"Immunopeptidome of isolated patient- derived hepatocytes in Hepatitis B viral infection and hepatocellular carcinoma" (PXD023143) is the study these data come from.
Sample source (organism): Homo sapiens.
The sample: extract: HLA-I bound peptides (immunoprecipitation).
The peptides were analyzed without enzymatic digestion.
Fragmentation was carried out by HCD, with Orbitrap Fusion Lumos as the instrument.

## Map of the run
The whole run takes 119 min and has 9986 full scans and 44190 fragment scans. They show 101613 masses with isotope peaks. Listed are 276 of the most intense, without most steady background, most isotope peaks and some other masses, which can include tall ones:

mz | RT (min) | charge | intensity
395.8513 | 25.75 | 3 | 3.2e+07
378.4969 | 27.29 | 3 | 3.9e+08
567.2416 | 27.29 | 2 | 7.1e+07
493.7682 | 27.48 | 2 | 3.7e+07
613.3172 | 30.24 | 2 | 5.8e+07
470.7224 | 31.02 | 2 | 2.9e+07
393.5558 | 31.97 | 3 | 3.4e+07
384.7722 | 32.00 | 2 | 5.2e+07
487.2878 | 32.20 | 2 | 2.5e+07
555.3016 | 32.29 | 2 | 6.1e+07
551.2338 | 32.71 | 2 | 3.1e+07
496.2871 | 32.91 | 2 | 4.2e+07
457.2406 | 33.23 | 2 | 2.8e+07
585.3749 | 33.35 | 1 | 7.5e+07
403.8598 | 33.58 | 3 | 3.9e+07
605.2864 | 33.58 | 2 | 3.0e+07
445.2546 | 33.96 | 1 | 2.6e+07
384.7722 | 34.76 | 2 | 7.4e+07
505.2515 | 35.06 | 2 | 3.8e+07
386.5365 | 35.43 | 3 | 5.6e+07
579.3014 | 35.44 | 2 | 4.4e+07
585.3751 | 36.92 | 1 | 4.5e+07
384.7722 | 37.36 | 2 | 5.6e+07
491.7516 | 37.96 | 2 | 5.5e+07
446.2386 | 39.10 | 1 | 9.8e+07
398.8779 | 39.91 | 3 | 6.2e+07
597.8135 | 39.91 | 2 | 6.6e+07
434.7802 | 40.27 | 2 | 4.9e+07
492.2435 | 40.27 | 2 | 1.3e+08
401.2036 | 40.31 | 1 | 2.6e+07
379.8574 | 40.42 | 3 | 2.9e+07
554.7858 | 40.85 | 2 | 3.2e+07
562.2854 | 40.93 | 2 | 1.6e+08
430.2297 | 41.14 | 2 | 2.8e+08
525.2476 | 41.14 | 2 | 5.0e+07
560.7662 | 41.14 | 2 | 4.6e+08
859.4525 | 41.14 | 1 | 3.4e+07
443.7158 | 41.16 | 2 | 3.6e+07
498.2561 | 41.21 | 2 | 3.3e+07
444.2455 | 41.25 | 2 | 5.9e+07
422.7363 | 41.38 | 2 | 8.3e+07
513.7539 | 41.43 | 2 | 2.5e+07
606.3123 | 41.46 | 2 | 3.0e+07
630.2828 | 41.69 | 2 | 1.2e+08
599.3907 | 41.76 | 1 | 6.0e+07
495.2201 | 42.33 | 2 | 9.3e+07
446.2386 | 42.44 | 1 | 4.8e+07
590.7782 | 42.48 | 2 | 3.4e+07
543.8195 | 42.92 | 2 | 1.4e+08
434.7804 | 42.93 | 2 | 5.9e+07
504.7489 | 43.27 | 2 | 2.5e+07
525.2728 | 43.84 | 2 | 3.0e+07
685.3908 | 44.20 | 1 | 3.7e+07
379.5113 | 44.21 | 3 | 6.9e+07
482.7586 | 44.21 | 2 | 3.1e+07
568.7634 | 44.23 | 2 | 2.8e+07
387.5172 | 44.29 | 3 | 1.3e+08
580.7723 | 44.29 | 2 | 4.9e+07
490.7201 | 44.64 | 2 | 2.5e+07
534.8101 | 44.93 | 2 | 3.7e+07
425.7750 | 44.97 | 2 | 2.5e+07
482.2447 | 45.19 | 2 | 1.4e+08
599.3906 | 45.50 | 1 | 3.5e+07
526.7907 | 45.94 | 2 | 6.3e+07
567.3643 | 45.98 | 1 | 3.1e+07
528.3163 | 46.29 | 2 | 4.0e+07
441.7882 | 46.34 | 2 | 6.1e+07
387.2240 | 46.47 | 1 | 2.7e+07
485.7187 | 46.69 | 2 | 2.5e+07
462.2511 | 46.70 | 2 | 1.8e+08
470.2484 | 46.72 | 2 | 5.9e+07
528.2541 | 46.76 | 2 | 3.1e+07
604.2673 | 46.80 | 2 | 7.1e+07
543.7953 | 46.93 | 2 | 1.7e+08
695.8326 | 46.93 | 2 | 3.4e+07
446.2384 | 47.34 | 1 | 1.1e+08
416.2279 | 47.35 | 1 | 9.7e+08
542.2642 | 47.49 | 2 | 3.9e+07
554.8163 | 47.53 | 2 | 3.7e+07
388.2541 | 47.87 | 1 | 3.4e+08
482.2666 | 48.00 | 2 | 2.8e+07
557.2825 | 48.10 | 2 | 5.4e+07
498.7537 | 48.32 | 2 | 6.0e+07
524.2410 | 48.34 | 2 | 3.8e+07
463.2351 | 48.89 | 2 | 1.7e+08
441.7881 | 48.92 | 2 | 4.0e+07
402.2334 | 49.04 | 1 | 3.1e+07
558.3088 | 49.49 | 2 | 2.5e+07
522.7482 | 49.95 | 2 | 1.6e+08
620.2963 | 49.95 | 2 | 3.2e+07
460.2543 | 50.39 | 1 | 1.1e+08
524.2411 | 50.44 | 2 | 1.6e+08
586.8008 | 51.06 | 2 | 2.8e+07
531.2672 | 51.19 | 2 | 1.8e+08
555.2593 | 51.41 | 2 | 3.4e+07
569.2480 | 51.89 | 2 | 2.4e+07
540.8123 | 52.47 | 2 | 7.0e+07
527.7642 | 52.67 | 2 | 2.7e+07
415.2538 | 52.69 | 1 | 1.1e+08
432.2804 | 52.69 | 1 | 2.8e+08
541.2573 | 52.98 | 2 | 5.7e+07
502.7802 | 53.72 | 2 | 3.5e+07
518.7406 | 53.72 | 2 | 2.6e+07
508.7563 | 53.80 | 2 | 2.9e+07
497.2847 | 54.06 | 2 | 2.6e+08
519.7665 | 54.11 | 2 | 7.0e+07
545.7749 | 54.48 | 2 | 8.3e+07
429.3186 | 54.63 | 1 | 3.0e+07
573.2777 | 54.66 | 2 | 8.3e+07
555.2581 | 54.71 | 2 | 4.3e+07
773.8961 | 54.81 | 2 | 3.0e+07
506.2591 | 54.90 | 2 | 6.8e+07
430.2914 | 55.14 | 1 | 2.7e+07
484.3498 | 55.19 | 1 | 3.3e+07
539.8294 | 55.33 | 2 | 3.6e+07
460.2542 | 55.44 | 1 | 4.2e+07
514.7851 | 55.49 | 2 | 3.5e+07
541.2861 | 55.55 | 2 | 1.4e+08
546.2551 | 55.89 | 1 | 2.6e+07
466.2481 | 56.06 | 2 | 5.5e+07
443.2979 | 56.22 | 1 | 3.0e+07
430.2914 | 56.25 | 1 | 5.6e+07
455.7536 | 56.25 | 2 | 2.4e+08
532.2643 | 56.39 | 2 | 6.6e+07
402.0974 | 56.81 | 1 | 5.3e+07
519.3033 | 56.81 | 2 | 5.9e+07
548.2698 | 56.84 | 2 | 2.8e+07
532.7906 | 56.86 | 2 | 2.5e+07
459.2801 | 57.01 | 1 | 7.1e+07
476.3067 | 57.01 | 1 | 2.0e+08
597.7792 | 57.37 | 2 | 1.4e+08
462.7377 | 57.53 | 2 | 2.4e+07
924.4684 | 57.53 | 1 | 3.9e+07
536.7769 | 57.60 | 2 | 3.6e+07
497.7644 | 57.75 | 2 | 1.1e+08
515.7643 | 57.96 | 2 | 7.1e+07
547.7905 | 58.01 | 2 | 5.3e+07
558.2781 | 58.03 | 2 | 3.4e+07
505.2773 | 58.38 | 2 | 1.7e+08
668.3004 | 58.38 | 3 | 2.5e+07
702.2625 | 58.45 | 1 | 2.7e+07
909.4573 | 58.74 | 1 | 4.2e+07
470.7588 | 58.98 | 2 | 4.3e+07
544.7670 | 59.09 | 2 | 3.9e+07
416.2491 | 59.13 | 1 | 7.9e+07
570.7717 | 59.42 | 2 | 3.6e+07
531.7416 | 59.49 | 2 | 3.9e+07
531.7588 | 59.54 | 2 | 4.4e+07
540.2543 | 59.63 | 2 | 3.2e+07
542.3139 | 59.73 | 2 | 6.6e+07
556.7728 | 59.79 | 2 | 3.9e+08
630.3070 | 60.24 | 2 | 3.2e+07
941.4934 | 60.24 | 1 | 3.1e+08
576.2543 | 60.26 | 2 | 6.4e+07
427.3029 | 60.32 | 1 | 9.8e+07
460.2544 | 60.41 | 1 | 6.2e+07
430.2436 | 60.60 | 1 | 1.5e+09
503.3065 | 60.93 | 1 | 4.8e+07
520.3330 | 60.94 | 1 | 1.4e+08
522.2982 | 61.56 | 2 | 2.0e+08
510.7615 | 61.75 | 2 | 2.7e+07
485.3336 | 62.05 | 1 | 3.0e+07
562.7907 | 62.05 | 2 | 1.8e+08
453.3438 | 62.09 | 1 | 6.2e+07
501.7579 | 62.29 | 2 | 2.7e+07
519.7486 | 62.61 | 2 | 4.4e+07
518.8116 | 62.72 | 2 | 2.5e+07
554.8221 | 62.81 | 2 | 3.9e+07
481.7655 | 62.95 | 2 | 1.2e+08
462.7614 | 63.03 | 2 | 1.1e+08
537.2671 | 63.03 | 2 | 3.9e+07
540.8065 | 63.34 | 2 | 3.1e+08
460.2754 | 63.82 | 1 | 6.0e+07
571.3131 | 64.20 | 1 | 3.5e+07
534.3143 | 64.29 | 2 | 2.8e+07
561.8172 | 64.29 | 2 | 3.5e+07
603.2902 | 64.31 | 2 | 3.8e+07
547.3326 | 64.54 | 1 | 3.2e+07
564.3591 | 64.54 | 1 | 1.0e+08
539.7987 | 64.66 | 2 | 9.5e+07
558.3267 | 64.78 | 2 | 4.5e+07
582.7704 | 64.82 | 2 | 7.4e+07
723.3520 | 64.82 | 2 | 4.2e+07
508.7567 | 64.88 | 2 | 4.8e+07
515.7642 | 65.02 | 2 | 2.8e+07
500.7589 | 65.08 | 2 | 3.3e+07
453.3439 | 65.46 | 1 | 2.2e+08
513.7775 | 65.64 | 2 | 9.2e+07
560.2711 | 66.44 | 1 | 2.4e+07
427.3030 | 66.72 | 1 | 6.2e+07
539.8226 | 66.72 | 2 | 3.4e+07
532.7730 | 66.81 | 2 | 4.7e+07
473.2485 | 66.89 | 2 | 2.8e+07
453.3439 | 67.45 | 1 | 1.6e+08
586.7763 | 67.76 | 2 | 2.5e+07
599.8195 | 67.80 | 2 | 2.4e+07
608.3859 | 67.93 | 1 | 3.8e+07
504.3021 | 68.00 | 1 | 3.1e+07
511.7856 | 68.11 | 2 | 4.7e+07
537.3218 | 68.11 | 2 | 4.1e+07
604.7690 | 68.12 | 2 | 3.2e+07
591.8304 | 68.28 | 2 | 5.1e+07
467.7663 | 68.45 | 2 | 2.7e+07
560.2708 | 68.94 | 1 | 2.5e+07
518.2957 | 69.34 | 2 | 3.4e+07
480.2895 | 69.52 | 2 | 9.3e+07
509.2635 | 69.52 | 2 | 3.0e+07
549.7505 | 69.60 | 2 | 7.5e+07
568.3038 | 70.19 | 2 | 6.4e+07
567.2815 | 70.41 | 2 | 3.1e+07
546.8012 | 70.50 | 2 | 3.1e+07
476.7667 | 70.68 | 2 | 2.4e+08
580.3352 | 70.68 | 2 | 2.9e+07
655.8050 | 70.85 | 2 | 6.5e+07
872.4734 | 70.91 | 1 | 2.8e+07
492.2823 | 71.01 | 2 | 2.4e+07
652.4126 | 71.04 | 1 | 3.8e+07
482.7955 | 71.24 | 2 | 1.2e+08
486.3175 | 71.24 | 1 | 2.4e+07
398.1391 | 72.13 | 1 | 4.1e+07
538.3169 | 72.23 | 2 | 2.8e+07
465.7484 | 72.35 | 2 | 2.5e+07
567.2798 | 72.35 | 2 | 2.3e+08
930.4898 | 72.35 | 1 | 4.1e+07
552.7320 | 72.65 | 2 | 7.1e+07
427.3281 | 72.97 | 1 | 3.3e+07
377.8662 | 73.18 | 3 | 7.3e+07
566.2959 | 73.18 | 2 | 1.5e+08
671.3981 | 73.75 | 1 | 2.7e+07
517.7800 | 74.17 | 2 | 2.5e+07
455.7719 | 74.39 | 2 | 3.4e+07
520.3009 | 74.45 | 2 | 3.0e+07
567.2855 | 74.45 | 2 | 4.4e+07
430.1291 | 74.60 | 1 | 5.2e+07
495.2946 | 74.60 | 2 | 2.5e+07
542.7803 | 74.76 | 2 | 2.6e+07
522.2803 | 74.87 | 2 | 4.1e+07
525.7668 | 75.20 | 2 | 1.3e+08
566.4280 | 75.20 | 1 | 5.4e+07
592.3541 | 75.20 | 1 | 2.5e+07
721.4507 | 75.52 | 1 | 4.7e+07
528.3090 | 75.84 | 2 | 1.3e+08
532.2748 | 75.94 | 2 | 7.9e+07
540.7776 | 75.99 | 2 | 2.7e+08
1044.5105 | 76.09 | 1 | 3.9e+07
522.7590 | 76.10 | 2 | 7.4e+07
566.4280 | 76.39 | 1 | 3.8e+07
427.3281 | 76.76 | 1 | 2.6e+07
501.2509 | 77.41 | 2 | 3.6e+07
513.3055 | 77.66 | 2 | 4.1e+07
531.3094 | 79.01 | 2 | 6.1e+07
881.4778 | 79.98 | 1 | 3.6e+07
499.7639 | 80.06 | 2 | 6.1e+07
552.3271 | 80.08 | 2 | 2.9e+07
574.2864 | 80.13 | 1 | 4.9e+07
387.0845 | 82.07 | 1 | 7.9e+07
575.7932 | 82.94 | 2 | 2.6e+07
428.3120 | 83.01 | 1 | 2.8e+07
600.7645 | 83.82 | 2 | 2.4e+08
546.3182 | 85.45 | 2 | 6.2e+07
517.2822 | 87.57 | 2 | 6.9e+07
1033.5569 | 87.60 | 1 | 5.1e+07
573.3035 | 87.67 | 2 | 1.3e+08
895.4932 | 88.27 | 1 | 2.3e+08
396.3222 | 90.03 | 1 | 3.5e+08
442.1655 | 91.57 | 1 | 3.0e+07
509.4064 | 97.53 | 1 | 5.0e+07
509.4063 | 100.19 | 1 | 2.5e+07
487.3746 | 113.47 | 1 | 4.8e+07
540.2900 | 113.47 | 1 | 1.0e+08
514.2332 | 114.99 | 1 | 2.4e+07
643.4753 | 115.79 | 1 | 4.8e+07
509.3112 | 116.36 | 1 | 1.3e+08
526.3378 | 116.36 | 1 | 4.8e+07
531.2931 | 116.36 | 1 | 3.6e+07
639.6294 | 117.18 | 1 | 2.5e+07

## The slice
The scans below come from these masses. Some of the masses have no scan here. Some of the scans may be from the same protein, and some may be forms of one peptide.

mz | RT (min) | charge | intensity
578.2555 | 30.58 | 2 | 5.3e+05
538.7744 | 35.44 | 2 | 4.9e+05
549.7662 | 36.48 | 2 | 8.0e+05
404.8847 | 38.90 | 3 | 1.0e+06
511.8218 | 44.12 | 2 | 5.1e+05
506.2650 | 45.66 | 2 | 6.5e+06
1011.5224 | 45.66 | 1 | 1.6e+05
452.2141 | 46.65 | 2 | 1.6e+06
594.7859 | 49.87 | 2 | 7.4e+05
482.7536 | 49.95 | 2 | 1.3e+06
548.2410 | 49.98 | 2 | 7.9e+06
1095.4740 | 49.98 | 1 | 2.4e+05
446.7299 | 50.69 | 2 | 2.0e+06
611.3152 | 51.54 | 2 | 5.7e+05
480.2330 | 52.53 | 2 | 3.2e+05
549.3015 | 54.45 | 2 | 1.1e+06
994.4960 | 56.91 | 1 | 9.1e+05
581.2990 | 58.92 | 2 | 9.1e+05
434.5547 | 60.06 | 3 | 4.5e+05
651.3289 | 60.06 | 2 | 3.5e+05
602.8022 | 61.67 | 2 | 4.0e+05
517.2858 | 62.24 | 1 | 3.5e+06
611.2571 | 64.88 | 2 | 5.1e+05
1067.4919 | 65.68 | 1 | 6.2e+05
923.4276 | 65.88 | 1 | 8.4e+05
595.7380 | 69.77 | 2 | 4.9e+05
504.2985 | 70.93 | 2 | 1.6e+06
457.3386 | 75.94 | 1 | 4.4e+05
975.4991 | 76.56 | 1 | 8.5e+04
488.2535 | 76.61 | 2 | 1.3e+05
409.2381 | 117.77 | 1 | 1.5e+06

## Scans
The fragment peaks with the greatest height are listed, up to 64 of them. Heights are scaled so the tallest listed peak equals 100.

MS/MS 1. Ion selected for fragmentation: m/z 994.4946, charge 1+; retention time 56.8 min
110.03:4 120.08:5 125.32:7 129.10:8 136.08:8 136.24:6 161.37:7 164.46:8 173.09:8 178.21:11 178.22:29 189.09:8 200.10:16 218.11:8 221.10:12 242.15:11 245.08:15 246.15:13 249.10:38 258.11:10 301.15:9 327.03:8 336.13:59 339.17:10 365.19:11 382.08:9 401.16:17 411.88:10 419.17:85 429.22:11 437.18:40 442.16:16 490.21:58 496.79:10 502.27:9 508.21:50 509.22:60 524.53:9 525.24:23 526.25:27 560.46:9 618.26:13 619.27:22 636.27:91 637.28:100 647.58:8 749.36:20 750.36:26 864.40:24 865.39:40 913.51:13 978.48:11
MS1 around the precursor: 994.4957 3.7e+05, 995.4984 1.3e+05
Peak labels:
246.15 → y2 +NL
249.10 → b2 +[Gln->pyro-Glu]-QH
336.13 → b3 +S
437.18 → b4 +T
508.21 → b5 +A
636.27 → b6 +Q
749.36 → b7 +L
419.17 → b4-H2O
490.21 → b5-H2O
618.26 → b6-H2O
221.10 → a2
173.09 → internal TA
189.09 → internal ST
200.10 → internal AQ
242.15 → internal QL
301.15 → internal TAQ
Call: [Gln->pyro-Glu]-QHSTAQLNL 99%
Protein: Zinc finger and BTB domain-containing protein 1 (ZBTB1, Q9Y2K1)

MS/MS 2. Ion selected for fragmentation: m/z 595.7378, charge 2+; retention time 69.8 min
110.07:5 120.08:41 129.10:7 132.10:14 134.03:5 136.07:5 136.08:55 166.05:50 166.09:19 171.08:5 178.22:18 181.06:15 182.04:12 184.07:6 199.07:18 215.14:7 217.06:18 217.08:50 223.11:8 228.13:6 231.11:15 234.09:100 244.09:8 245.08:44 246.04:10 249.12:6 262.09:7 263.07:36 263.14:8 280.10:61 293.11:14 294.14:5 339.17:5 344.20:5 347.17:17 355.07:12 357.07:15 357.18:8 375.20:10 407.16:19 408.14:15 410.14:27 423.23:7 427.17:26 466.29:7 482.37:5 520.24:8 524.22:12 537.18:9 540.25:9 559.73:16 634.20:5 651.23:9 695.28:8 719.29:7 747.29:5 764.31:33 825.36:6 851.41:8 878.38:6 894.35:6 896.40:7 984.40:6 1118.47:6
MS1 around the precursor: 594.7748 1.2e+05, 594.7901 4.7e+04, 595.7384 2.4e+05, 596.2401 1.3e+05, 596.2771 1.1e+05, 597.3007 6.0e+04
Peak labels:
166.05 → y1 +M[Oxidation]
280.10 → y2 +N
427.17 → y3 +F
540.25 → y4 +L
245.08 → b2 +DE
408.14 → b3 +Y
537.18 → b4 +E
651.23 → b5 +N
764.31 → b6 +L
262.09 → y2-H2O
263.07 → y2-NH3
410.14 → y3-NH3
634.20 → b5-NH3
747.29 → b6-NH3
894.35 → b7-NH3
217.08 → a2
228.13 → internal NL
244.09 → internal EN
293.11 → internal EY
339.17 → internal ENL-H2O
357.18 → internal ENL
375.20 → internal NLF
407.16 → internal YEN
520.24 → internal YENL
120.08 → imm(F)
136.08 → imm(Y)
Call: DEYENLFNM[Oxidation] 99%
Protein: Inorganic pyrophosphatase 2, mitochondrial (PPA2, Q9H2U2)

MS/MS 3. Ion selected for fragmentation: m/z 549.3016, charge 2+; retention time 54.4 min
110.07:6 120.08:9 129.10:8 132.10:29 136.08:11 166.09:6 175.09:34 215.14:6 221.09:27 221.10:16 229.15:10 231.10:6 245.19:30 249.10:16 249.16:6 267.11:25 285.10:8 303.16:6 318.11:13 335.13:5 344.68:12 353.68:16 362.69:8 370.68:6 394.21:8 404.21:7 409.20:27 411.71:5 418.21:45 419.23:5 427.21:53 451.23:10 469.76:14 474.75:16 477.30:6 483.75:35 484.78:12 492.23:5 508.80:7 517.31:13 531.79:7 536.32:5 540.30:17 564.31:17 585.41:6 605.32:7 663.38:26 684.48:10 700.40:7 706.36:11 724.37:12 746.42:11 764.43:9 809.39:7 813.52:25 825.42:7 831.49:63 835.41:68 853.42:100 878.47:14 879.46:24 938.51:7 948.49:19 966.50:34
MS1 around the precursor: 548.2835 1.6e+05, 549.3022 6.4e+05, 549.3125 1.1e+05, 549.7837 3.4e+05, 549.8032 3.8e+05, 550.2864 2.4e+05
Peak labels:
132.10 → y1 +L
245.19 → y2 +L
831.49 → y7
484.78 → y8^2 +H
267.11 → b2 +EH
724.37 → b6
362.69 → b6^2
853.42 → b7 +E
427.21 → b7^2
966.50 → b8 +L
483.75 → b8^2
249.10 → b2-H2O
492.23 → b4-H2O
605.32 → b5-H2O
303.16 → b5-H2O^2
706.36 → b6-H2O
353.68 → b6-H2O^2
835.41 → b7-H2O
418.21 → b7-H2O^2
948.49 → b8-H2O
474.75 → b8-H2O^2
825.42 → a7
938.51 → a8
540.30 → precursor-H2O^2
215.14 → internal IT
231.10 → internal TE
110.07 → imm(H)
Call: EHSRITELL 99%
Protein: tRNA (guanine(37)-N(1))-methyltransferase (TRMT5, Q32P41)

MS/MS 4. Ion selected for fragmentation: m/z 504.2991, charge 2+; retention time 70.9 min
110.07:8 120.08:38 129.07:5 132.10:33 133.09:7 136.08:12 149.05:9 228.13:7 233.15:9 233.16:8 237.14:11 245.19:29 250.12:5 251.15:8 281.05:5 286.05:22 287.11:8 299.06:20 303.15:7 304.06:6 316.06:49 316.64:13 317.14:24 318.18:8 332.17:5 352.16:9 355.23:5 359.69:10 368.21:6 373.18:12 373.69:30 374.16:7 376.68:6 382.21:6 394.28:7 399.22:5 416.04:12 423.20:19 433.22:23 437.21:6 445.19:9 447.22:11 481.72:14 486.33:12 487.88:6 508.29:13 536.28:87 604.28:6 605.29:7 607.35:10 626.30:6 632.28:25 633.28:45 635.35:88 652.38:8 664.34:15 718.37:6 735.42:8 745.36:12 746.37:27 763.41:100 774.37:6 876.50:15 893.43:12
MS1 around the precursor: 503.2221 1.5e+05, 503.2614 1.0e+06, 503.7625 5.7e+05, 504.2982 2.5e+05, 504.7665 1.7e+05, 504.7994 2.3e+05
Peak labels:
132.10 → y1 +I
245.19 → y2 +I
237.14 → b2 +VH
352.16 → b3 +D
423.20 → b4 +A
536.28 → b5 +L
635.35 → b6 +V
318.18 → b6^2
763.41 → b7 +Q
382.21 → b7^2
876.50 → b8 +I
355.23 → y3-H2O
508.29 → a5
607.35 → a6
735.42 → a7
399.22 → internal DALV
437.21 → internal HDAL
110.07 → imm(H)
Call: VHDALVQII 99%
Protein: Methionine synthase reductase (MTRR, Q9UBK8)

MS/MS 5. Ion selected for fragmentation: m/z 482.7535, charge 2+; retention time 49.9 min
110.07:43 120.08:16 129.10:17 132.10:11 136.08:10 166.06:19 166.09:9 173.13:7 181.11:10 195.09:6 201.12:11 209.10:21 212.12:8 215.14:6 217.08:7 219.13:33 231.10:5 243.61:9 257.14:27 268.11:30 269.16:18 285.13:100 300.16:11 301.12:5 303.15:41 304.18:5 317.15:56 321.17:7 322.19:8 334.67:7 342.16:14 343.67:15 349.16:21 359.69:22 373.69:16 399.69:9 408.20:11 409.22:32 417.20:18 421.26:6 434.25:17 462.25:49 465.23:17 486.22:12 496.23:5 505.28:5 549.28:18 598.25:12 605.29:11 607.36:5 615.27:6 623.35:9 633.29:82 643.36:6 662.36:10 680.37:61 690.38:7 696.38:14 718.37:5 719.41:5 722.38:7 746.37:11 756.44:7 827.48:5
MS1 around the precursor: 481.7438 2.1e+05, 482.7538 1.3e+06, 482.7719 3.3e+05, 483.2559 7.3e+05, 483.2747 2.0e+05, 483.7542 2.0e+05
Peak labels:
132.10 → y1 +L
219.13 → y2 +S
623.35 → y6
680.37 → y7 +G
409.22 → y8^2 +H
285.13 → b2 +FH
342.16 → b3 +G
496.23 → b5 +PG
633.29 → b6 +H
317.15 → b6^2
746.37 → b7 +I
373.69 → b7^2
417.20 → b8^2 +S
201.12 → y2-H2O
662.36 → y7-H2O
615.27 → b6-H2O
408.20 → b8-H2O^2
257.14 → a2
605.29 → a6
718.37 → a7
195.09 → internal HG
349.16 → internal HGPG
110.07 → imm(H)
120.08 → imm(F)
Call: FHGPGHISL 99%
Protein: Rho GTPase-activating protein 7 (DLC1, Q96QB1)
Likely co-fragmented peptide: HAIVFQHI (2+), giving b2 209.10, y2 269.16, b3 322.19, b4 421.26, y5 643.36, b6 696.38, y6 756.44, y7 827.48

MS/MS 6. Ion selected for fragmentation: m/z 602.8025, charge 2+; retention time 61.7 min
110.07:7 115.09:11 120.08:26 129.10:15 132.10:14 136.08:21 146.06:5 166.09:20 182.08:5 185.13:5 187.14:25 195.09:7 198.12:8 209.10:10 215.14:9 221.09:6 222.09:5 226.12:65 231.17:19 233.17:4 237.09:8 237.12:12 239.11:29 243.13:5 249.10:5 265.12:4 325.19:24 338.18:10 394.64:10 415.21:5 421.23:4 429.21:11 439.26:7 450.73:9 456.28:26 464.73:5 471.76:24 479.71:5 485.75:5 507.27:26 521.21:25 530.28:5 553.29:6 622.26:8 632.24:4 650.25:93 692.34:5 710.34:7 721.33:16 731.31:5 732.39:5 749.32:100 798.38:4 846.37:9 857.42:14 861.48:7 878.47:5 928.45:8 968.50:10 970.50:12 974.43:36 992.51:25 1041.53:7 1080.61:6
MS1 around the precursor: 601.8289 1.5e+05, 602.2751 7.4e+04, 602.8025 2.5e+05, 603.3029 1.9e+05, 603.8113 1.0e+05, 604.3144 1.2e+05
Peak labels:
132.10 → y1 +L
231.17 → y2 +V
456.28 → y4 +PQ
249.10 → b2 +[Gln->pyro-Glu]-QH
521.21 → b5 +SGQ
650.25 → b6 +E
749.32 → b7 +V
846.37 → b8 +P
974.43 → b9 +Q
439.26 → y4-NH3
632.24 → b6-H2O
731.31 → b7-H2O
622.26 → a6
721.33 → a7
325.19 → internal VPQ
110.07 → imm(H)
Call: [Gln->pyro-Glu]-QHSGQEVPQVL 99%
Protein: Rho GTPase-activating protein 30 (ARHGAP30, Q7Z6I6)

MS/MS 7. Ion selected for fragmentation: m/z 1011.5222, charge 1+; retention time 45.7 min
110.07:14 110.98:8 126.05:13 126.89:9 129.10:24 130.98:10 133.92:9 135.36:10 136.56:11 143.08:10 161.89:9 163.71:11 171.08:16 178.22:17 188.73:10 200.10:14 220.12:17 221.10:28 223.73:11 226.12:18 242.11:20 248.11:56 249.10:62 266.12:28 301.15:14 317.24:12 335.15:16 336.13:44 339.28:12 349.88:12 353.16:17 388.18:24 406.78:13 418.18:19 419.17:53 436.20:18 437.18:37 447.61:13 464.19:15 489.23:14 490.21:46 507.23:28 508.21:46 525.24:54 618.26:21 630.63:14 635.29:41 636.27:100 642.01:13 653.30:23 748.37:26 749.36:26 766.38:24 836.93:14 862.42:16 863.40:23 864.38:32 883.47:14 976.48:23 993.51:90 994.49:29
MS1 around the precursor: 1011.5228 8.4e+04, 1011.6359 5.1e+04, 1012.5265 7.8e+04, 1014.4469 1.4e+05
Compared with scan 1, the neutral mass is about 17.03 Da heavier. Shifted by that mass: scan 1's b2 to 266.12, b3 to 353.16, b5 to 525.24, b6 to 653.30, b7 to 766.38.
Peak labels:
883.47 → y8
266.12 → b2 +QH
353.16 → b3 +S
525.24 → b5 +TA
653.30 → b6 +Q
766.38 → b7 +L
436.20 → b4-H2O
437.18 → b4-NH3
507.23 → b5-H2O
508.21 → b5-NH3
635.29 → b6-H2O
636.27 → b6-NH3
748.37 → b7-H2O
749.36 → b7-NH3
862.42 → b8-H2O
863.40 → b8-NH3
993.51 → precursor-H2O
994.49 → precursor-NH3
200.10 → internal AQ
301.15 → internal TAQ
388.18 → internal STAQ
110.07 → imm(H)
Call: QHSTAQLNL 99%
Protein: Zinc finger and BTB domain-containing protein 1 (ZBTB1, Q9Y2K1)

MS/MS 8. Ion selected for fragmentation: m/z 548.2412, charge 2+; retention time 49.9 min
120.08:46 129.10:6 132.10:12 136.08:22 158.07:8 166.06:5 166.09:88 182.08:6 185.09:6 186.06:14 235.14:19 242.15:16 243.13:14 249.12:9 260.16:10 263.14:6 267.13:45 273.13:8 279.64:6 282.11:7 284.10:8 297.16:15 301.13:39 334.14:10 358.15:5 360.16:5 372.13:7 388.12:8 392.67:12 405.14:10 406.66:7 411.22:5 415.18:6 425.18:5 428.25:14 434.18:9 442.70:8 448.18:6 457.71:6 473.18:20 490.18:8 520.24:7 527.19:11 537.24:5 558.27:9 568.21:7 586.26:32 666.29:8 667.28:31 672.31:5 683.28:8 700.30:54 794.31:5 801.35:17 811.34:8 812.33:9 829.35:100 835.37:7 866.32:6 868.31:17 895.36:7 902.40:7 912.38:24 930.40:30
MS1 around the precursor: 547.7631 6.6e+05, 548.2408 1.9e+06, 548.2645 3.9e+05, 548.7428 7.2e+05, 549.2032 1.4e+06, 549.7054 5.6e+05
Peak labels:
166.09 → y1 +F
267.13 → y2 +T
301.13 → b2 +YH
358.15 → b3 +G
473.18 → b4 +D
586.26 → b5 +L
700.30 → b6 +N
829.35 → b7 +E
415.18 → b7^2
930.40 → b8 +T
249.12 → y2-H2O
457.71 → y8-H2O^2
683.28 → b6-NH3
811.34 → b7-H2O
812.33 → b7-NH3
406.66 → b7-NH3^2
912.38 → b8-H2O
273.13 → a2
558.27 → a5
672.31 → a6
801.35 → a7
902.40 → a8
120.08 → imm(F)
136.08 → imm(Y)
Call: YHGDLNETF 99%
Protein: Methionine aminopeptidase 1 (METAP1, P53582)
Likely co-fragmented peptide: VYQEM[Oxidation]PAQL (2+), giving y1 132.10, y2 260.16, b2 263.14, y4 428.25, b4 520.24, b5 667.28, b7 835.37

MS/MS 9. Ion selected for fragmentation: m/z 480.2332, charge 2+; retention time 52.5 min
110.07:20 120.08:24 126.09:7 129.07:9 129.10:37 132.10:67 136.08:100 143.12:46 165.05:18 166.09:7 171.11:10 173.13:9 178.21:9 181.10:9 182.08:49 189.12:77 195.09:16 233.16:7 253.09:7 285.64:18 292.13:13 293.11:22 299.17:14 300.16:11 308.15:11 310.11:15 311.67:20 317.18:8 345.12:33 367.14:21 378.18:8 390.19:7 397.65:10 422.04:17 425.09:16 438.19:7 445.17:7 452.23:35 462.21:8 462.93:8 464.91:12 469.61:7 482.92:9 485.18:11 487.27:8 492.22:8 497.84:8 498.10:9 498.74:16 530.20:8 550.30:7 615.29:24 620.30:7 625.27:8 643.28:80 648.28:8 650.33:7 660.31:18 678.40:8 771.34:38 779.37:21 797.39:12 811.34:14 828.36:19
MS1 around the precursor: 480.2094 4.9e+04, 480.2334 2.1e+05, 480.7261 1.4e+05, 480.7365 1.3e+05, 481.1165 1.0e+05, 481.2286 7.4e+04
Peak labels:
132.10 → y1 +L
189.12 → y2 +G
317.18 → y3 +Q
195.09 → b2 +GH
310.11 → b3 +D
367.14 → b4 +G
643.28 → b6 +LY
771.34 → b7 +Q
828.36 → b8 +G
171.11 → y2-H2O
299.17 → y3-H2O
300.16 → y3-NH3
462.21 → b5-H2O
625.27 → b6-H2O
811.34 → b8-NH3
615.29 → a6
253.09 → internal HD
292.13 → internal YQ
110.07 → imm(H)
136.08 → imm(Y)
Call: GHDGLYQGL 99%
Protein: T-cell surface glycoprotein CD3 zeta chain (CD247, P20963)

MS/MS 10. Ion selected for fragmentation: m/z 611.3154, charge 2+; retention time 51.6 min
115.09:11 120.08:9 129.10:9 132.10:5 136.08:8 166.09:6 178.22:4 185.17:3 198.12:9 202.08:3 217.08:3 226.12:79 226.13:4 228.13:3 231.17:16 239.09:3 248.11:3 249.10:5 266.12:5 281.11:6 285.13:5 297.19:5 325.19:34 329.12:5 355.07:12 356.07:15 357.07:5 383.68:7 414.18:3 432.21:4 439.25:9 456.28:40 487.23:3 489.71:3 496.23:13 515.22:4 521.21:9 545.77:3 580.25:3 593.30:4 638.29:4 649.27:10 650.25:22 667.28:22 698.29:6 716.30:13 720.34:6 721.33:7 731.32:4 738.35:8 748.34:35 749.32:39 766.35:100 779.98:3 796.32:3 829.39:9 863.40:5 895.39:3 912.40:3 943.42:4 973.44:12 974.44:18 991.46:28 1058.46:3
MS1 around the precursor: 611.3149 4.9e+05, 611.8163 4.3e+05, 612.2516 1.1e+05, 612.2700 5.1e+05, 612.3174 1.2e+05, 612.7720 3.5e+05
Relative to scan 6, this peptide measures about 17.03 Da heavier. Shared peaks include that scan's y1, y2 and y4. Moved by the same mass: scan 6's b2 to 266.12, b6 to 667.28, b7 to 766.35, b8 to 863.40, b9 to 991.46.
Peak labels:
132.10 → y1 +L
231.17 → y2 +V
456.28 → y4 +PQ
266.12 → b2 +QH
667.28 → b6
766.35 → b7 +V
383.68 → b7^2
863.40 → b8 +P
432.21 → b8^2
991.46 → b9 +Q
496.23 → b9^2
545.77 → b10^2 +V
439.25 → y4-NH3
248.11 → b2-H2O
249.10 → b2-NH3
521.21 → b5-NH3
649.27 → b6-H2O
650.25 → b6-NH3
748.34 → b7-H2O
749.32 → b7-NH3
973.44 → b9-H2O
974.44 → b9-NH3
487.23 → b9-H2O^2
738.35 → a7
198.12 → internal PQ-CO
226.12 → internal PQ
228.13 → internal QV
325.19 → internal VPQ
Call: QHSGQEVPQVL 99%
Protein: Rho GTPase-activating protein 30 (ARHGAP30, Q7Z6I6)
Likely co-fragmented peptide: FHETSNINDF (2+), giving y1 166.09, y2 281.11, b2 285.13, b3 414.18, b4 515.22, b6 716.30, b7 829.39, b8 943.42

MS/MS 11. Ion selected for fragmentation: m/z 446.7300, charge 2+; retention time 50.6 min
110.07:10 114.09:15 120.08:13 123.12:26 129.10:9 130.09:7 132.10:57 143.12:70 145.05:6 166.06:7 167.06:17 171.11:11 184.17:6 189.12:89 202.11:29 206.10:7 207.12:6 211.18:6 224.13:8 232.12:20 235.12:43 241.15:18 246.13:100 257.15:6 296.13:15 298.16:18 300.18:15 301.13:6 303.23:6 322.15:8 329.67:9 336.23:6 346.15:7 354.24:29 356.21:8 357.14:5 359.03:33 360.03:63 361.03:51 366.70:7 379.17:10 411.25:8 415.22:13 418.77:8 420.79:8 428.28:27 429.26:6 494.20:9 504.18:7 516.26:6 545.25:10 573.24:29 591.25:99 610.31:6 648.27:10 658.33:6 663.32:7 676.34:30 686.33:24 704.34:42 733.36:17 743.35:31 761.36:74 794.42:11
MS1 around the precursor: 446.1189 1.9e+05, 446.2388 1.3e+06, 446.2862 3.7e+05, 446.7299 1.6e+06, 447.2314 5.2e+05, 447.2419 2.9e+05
Peak labels:
132.10 → y1 +I
189.12 → y2 +G
235.12 → b2 +PH
322.15 → b3 +S
379.17 → b4 +G
591.25 → b6 +PD
296.13 → b6^2
704.34 → b7 +L
761.36 → b8 +G
114.09 → y1-H2O
171.11 → y2-H2O
573.24 → b6-H2O
686.33 → b7-H2O
743.35 → b8-H2O
207.12 → a2
676.34 → a7
733.36 → a8
357.14 → internal SGPD
110.07 → imm(H)
Call: PHSGPDLGI 99%
Protein: Protein phosphatase 1 regulatory subunit 3B (PPP1R3B, Q86XI6)

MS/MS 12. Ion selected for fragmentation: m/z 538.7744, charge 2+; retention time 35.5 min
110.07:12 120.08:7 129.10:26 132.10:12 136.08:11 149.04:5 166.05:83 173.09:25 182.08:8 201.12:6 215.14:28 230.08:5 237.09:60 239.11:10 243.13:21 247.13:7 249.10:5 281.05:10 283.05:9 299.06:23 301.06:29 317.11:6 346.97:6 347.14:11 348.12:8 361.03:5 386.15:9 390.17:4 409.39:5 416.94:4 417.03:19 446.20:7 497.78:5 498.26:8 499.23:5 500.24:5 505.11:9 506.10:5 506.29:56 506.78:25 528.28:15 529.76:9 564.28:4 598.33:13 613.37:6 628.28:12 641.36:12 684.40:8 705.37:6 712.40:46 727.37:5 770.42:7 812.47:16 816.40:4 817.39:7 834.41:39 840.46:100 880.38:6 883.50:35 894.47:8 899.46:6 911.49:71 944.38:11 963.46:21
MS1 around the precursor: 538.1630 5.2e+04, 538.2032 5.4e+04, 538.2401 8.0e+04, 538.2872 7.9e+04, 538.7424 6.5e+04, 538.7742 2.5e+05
Peak labels:
166.05 → y1 +M[Oxidation]
237.09 → y2 +A
705.37 → y6
834.41 → y7 +E
963.46 → y8 +E
243.13 → b2 +LE
528.28 → b4 +ER
641.36 → b5 +L
712.40 → b6 +A
840.46 → b7 +Q
911.49 → b8 +A
173.09 → y2-CH4SO
347.14 → y3-H2O
348.12 → y3-NH3
770.42 → y7-CH4SO
816.40 → y7-H2O
817.39 → y7-NH3
899.46 → y8-CH4SO
894.47 → b8-NH3
215.14 → a2
613.37 → a5
684.40 → a6
812.47 → a7
883.50 → a8
529.76 → precursor-H2O^2
Call: LEERLAQAM[Oxidation] 99%
Protein: E3 ubiquitin-protein ligase Praja-2 (PJA2, O43164) (or a close relative)

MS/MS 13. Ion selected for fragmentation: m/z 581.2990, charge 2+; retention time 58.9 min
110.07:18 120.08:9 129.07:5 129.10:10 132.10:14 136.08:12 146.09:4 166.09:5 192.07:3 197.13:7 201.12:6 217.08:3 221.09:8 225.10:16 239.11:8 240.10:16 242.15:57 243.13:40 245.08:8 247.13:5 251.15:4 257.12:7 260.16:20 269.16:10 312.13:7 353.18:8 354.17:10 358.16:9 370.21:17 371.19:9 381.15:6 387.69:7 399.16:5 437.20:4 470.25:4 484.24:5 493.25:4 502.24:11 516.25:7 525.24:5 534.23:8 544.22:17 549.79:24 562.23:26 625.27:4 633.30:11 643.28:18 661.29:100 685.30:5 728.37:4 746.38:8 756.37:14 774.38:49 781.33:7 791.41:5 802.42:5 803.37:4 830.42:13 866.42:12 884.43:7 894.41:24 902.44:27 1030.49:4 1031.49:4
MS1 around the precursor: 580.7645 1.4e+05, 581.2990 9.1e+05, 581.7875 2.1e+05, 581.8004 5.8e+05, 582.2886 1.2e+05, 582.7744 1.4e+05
Peak labels:
132.10 → y1 +L
260.16 → y2 +Q
225.10 → b2 +SH
312.13 → b3 +S
399.16 → b4 +S
562.23 → b5 +Y
661.29 → b6 +V
774.38 → b7 +L
387.69 → b7^2
902.44 → b8 +Q
1030.49 → b9 +Q
242.15 → y2-H2O
243.13 → y2-NH3
370.21 → y3-H2O
371.19 → y3-NH3
381.15 → b4-H2O
544.22 → b5-H2O
643.28 → b6-H2O
756.37 → b7-H2O
884.43 → b8-H2O
534.23 → a5
633.30 → a6
746.38 → a7
257.12 → internal QQ
437.20 → internal SSYV
110.07 → imm(H)
136.08 → imm(Y)
1031.49 → b9 M+1
Call: SHSSYVLQQL 99%
Protein: Zinc finger and BTB domain-containing protein 1 (ZBTB1, Q9Y2K1)

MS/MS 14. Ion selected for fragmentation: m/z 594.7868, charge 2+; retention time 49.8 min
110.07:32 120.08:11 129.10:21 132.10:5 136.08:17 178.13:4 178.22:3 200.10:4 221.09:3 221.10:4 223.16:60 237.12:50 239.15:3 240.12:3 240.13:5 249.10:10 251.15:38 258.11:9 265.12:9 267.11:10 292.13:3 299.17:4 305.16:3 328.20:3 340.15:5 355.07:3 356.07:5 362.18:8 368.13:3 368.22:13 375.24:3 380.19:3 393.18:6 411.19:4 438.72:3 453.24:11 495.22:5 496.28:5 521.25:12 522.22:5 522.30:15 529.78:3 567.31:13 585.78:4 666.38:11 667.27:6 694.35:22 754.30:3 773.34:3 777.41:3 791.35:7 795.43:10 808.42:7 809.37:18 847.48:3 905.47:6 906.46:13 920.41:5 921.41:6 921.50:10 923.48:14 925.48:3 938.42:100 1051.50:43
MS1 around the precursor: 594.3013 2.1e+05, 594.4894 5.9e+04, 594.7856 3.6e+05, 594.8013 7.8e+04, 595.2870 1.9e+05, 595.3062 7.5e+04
Peak labels:
522.30 → y4
694.35 → y6 +GD
809.37 → y7 +D
938.42 → y8 +E
1051.50 → y9 +I
251.15 → b2 +HI
380.19 → b3 +E
495.22 → b4 +D
667.27 → b6 +GD
754.30 → b7 +S
305.16 → y2-NH3
920.41 → y8-H2O
362.18 → b3-H2O
223.16 → a2
585.78 → precursor-H2O^2
110.07 → imm(H)
120.08 → imm(F)
Call: HIEDGDSIRF 99%
Protein: Persulfide dioxygenase ETHE1, mitochondrial (ETHE1, O95571)

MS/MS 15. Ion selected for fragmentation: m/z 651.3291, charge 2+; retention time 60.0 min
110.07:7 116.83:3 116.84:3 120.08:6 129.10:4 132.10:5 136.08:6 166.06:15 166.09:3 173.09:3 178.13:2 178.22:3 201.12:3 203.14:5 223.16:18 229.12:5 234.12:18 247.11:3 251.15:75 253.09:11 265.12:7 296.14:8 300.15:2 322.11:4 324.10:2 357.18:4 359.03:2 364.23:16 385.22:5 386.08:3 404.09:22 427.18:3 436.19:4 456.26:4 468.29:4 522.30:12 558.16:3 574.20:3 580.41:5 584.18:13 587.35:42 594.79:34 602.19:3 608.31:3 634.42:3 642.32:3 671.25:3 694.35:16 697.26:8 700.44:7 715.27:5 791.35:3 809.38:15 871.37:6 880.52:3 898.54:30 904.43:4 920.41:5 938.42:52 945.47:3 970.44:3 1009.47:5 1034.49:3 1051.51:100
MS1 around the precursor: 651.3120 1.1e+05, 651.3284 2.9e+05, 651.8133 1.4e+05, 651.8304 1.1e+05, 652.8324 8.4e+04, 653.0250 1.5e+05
Relative to scan 14, the neutral mass is about 113.08 Da heavier. Recurring here: that scan's y4, y6, y7, y8 and y9. Shifted by that mass: that scan's b2 to 364.23 (b3 here), b4 to 608.31 (b5 here).
Peak labels:
166.09 → y1 +F
522.30 → y4 +SIR
694.35 → y6 +GD
809.38 → y7 +D
938.42 → y8 +E
1051.51 → y9 +I
594.79 → y10^2 +H
251.15 → b2 +LH
364.23 → b3 +I
608.31 → b5 +ED
920.41 → y8-H2O
223.16 → a2
642.32 → precursor-H2O^2
201.12 → internal SI
110.07 → imm(H)
120.08 → imm(F)
Call: LHIEDGDSIRF 99%
Protein: Persulfide dioxygenase ETHE1, mitochondrial (ETHE1, O95571)

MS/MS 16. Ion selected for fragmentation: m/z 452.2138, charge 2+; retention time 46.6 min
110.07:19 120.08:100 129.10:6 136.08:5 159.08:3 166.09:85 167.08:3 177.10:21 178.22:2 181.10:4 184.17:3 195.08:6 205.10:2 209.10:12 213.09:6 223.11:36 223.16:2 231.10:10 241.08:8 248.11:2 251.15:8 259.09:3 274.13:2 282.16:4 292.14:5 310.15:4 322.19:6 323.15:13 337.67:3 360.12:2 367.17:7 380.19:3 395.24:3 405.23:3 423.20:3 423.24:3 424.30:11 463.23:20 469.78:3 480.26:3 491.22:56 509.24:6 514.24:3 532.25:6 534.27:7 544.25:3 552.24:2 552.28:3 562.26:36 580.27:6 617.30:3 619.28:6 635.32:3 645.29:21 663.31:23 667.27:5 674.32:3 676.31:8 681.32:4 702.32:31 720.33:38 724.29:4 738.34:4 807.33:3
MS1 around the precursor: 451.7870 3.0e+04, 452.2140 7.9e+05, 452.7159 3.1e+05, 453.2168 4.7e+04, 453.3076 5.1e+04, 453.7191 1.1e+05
Peak labels:
166.09 → y1 +F
223.11 → y2 +G
532.25 → y5 +HAT
259.09 → b2 +EE
509.24 → b4 +IH
580.27 → b5 +A
681.32 → b6 +T
738.34 → b7 +G
205.10 → y2-H2O
514.24 → y5-H2O
241.08 → b2-H2O
491.22 → b4-H2O
562.26 → b5-H2O
663.31 → b6-H2O
720.33 → b7-H2O
231.10 → a2
552.28 → a5
159.08 → internal TG
209.10 → internal HA
223.16 → internal IH-CO
251.15 → internal IH
292.14 → internal HAT-H2O
310.15 → internal HAT
322.19 → internal IHA
367.17 → internal HATG
380.19 → internal EIH
423.24 → internal IHAT
110.07 → imm(H)
120.08 → imm(F)
Call: EEIHATGF 99%
Protein: Puromycin-sensitive aminopeptidase-like protein (NPEPPSL1, A6NEC2) (or a close relative)

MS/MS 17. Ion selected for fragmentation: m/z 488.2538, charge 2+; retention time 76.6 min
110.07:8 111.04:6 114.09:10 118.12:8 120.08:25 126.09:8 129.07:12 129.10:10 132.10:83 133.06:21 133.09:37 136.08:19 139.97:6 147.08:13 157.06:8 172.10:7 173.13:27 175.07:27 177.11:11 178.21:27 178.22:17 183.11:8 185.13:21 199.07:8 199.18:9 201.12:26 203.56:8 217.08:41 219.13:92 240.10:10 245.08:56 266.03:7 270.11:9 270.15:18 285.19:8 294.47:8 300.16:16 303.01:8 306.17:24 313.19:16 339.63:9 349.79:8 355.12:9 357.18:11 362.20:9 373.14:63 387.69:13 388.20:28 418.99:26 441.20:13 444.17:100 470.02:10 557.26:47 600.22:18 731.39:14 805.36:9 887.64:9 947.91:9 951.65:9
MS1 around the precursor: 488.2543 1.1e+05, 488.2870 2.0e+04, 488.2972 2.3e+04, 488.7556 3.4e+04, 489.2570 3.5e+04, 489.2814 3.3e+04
Peak labels:
132.10 → y1 +I
219.13 → y2 +S
306.17 → y3 +S
245.08 → b2 +DE
373.14 → b3 +Q
444.17 → b4 +A
557.26 → b5 +L
114.09 → y1-H2O
201.12 → y2-H2O
355.12 → b3-H2O
217.08 → a2
147.08 → internal SS-CO
157.06 → internal SS-H2O
175.07 → internal SS
185.13 → internal AL
313.19 → internal QAL
Call: DEQALLSSI 99%
Protein: Ragulator complex protein LAMTOR1 (LAMTOR1, Q6IAA8)

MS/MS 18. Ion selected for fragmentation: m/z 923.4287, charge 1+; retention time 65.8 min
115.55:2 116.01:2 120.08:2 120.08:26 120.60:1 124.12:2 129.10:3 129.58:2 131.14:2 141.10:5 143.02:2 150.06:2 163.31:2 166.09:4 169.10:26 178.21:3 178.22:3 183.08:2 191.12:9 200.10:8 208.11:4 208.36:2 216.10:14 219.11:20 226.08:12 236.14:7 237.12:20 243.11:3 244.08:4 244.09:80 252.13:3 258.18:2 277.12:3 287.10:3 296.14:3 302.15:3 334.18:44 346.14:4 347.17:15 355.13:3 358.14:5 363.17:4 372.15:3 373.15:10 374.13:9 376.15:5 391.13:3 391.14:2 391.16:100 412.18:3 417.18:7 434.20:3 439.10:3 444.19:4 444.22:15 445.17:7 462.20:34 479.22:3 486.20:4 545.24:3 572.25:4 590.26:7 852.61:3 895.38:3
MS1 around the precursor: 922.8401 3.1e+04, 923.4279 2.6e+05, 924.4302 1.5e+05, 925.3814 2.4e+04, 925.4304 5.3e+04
Peak labels:
166.09 → y1 +F
237.12 → y2 +A
334.18 → y3 +P
244.09 → b2 +NE
391.16 → b3 +F
462.20 → b4 +A
590.26 → b5 +Q
219.11 → y2-H2O
444.22 → y4-H2O
444.19 → b4-H2O
445.17 → b4-NH3
572.25 → b5-H2O
216.10 → a2
363.17 → a3
434.20 → a4
141.10 → internal PA-CO
169.10 → internal PA
200.10 → internal AQ
277.12 → internal EF
347.17 → internal FAQ
120.08 → imm(F)
Call: NEFAQPAF 99%
Protein: E3 ubiquitin-protein ligase Praja-2 (PJA2, O43164)

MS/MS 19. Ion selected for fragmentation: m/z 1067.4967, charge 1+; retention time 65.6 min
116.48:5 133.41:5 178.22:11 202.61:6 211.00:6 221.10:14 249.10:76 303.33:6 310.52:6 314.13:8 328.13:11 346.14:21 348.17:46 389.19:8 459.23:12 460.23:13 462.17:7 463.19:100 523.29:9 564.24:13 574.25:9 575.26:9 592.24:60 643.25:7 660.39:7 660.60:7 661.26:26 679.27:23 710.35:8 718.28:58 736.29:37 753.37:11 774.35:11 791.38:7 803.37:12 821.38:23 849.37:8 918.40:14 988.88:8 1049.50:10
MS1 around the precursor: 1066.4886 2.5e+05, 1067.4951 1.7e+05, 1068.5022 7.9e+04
Peak labels:
249.10 → b2 +[Gln->pyro-Glu]-QH
348.17 → b3 +V
463.19 → b4 +D
592.24 → b5 +E
679.27 → b6 +S
736.29 → b7 +G
849.37 → b8 +L
661.26 → b6-H2O
718.28 → b7-H2O
918.40 → b9-H2O
221.10 → a2
564.24 → a5
821.38 → a8
1049.50 → precursor-H2O
Call: [Gln->pyro-Glu]-QHVDESGLSL 99%
Protein: HAUS augmin-like complex subunit 4 (HAUS4, Q9H6D7)

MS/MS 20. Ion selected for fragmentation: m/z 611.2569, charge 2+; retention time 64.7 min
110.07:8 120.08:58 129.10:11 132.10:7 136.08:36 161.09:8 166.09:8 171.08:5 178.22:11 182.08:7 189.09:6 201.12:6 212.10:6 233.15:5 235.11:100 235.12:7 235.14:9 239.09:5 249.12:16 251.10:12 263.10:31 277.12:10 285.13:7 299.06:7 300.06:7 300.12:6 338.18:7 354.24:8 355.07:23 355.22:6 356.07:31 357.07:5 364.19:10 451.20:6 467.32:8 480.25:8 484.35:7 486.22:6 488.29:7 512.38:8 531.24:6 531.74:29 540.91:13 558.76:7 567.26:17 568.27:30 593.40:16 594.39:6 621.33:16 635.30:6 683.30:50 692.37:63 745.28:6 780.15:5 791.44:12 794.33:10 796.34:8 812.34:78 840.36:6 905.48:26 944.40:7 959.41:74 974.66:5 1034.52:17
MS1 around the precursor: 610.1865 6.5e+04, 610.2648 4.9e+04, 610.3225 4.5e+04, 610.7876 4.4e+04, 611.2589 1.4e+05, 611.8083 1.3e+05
Peak labels:
182.08 → y1 +Y
338.18 → y2 +R
568.27 → y4 +TE
683.30 → y5 +D
812.34 → y6 +E
959.41 → y7 +F
263.10 → b2 +DF
794.33 → y6-H2O
235.11 → a2
249.12 → internal FE-CO
277.12 → internal FE
120.08 → imm(F)
136.08 → imm(Y)
Call: DFFEDTERY 99%
Protein: Histidine-rich glycoprotein (HRG, P04196)

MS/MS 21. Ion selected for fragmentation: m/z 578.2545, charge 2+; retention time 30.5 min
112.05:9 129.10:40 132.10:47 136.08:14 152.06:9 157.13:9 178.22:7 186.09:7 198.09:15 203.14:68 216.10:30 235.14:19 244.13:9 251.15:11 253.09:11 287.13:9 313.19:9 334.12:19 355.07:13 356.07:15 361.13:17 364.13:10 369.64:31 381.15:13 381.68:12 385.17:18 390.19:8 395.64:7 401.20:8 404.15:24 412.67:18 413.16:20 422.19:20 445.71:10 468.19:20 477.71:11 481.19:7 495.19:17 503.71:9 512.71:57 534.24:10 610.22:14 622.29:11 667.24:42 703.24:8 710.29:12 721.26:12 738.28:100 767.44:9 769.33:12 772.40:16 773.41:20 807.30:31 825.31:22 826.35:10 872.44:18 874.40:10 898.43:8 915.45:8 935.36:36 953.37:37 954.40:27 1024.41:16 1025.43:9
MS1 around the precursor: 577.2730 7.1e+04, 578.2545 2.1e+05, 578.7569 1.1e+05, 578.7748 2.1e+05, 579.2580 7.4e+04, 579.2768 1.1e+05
Peak labels:
132.10 → y1 +L
203.14 → y2 +A
253.09 → b2 +DH
381.15 → b3 +Q
495.19 → b4 +N
610.22 → b5 +D
667.24 → b6 +G
334.12 → b6^2
738.28 → b7 +A
369.64 → b7^2
825.31 → b8 +S
413.16 → b8^2
953.37 → b9 +Q
1024.41 → b10 +A
313.19 → y3-H2O
401.20 → y4-NH3
721.26 → b7-NH3
361.13 → b7-NH3^2
807.30 → b8-H2O
404.15 → b8-H2O^2
935.36 → b9-H2O
468.19 → b9-H2O^2
503.71 → b10-H2O^2
710.29 → a7
198.09 → internal SQ-H2O
216.10 → internal SQ
287.13 → internal ASQ
Call: DHQNDGASQAL 99%
Protein: Protein ERGIC-53 (LMAN1, P49257)

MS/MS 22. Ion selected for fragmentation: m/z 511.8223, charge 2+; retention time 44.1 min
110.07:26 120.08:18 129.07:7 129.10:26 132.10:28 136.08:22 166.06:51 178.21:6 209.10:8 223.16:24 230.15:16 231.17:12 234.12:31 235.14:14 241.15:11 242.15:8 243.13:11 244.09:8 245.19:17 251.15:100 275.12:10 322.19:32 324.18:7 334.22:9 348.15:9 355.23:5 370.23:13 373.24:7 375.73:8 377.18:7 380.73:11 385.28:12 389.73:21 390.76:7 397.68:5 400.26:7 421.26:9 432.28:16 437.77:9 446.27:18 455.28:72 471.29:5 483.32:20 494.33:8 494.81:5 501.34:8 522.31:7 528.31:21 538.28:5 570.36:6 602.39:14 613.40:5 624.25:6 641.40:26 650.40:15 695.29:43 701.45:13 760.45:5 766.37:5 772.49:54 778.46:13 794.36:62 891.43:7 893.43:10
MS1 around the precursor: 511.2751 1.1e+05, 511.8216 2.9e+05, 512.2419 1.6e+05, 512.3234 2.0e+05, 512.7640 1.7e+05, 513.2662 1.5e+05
Peak labels:
132.10 → y1 +L
245.19 → y2 +L
373.24 → y3 +Q
501.34 → y4 +K
602.39 → y5 +T
701.45 → y6 +V
772.49 → y7 +A
455.28 → y8^2 +H
251.15 → b2 +IH
322.19 → b3 +A
421.26 → b4 +V
522.31 → b5 +T
650.40 → b6 +K
778.46 → b7 +Q
389.73 → b7^2
446.27 → b8^2 +L
355.23 → y3-H2O
760.45 → b7-H2O
380.73 → b7-H2O^2
437.77 → b8-NH3^2
223.16 → a2
209.10 → internal HA
230.15 → internal TK
242.15 → internal QL
400.26 → internal AVTK
471.29 → internal TKQL
110.07 → imm(H)
Call: IHAVTKQLL 99%
Protein: 2-hydroxyacyl-CoA lyase 1 (HACL1, Q9UJ83)
Likely co-fragmented peptide: HHYEGAVVI (2+), giving y2 231.17, b2 275.12, b5 624.25, b6 695.29, b7 794.36, b8 893.43

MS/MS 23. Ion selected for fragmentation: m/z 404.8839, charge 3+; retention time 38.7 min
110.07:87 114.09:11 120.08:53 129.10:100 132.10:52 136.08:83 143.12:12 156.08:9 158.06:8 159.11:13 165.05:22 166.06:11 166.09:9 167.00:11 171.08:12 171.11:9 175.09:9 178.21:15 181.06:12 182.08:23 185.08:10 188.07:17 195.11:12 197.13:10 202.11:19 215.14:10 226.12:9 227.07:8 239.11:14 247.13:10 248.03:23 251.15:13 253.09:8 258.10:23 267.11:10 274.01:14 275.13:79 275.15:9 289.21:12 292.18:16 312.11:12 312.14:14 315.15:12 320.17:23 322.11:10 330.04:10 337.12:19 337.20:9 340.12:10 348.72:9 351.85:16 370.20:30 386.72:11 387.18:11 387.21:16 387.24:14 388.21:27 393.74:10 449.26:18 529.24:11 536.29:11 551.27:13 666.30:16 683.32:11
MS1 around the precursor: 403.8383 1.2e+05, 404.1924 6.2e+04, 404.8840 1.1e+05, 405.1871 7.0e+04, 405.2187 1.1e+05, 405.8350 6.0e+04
Peak labels:
132.10 → y1 +L
275.13 → b2 +HH
388.21 → b3 +I
551.27 → b4 +Y
666.30 → b5 +D
114.09 → y1-H2O
370.20 → b3-H2O
247.13 → a2
529.24 → internal HIYD
110.07 → imm(H)
136.08 → imm(Y)
Call: HHIYDKTSVL 95%
Protein: Zinc finger protein 267 (ZNF267, Q14586)

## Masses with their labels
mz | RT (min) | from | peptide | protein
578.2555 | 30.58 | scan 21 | DHQNDGASQAL | LMAN1
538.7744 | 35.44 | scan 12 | LEERLAQAM[Oxidation] | PJA2 (or a close relative)
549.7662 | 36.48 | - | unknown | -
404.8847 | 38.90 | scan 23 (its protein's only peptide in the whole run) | HHIYDKTSVL | ZNF267 (rests on one peptide)
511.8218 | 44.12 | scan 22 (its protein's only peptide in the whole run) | IHAVTKQLL | HACL1 (rests on one peptide)
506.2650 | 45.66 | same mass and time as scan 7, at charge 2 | QHSTAQLNL | ZBTB1
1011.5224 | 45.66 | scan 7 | QHSTAQLNL | ZBTB1
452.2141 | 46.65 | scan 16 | EEIHATGF | NPEPPSL1 (or a close relative)
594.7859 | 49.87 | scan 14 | HIEDGDSIRF | ETHE1
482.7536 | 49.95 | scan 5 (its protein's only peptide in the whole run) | FHGPGHISL | DLC1 (rests on one peptide)
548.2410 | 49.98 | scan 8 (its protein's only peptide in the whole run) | YHGDLNETF | METAP1 (rests on one peptide)
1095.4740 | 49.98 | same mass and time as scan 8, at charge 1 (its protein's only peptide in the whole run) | YHGDLNETF | METAP1 (rests on one peptide)
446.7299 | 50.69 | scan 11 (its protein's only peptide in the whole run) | PHSGPDLGI | PPP1R3B (rests on one peptide)
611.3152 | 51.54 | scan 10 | QHSGQEVPQVL | ARHGAP30
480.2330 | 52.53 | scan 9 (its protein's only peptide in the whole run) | GHDGLYQGL | CD247 (rests on one peptide)
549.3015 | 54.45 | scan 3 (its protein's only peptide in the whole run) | EHSRITELL | TRMT5 (rests on one peptide)
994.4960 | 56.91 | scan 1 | [Gln->pyro-Glu]-QHSTAQLNL | ZBTB1
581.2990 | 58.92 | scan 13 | SHSSYVLQQL | ZBTB1
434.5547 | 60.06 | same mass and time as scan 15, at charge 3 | LHIEDGDSIRF | ETHE1
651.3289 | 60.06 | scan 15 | LHIEDGDSIRF | ETHE1
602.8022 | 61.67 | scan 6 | [Gln->pyro-Glu]-QHSGQEVPQVL | ARHGAP30
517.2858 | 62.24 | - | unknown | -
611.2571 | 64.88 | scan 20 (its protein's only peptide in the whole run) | DFFEDTERY | HRG (rests on one peptide)
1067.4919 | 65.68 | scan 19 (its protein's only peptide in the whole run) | [Gln->pyro-Glu]-QHVDESGLSL | HAUS4 (rests on one peptide)
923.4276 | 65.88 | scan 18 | NEFAQPAF | PJA2
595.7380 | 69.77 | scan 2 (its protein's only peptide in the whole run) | DEYENLFNM[Oxidation] | PPA2 (rests on one peptide)
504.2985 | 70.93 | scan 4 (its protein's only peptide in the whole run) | VHDALVQII | MTRR (rests on one peptide)
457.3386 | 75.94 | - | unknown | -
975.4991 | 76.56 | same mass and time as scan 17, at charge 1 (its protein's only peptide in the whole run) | DEQALLSSI | LAMTOR1 (rests on one peptide)
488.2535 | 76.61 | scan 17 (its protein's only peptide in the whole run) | DEQALLSSI | LAMTOR1 (rests on one peptide)
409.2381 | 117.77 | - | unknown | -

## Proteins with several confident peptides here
- Scans 1, 7 and 13: 2 peptides of Zinc finger and BTB domain-containing protein 1 (ZBTB1, Q9Y2K1). These scans cover residues 5-14 and 57-65 of its 713 residues.
- Scans 12 and 18: 2 peptides of E3 ubiquitin-protein ligase Praja-2 (PJA2, O43164). These scans cover residues 521-528 and 579-587 of its 708 residues. 1 of the peptides could also come from a close relative.
- Scans 14 and 15: 2 peptides of Persulfide dioxygenase ETHE1, mitochondrial (ETHE1, O95571). These scans cover residues 112-122 of its 254 residues.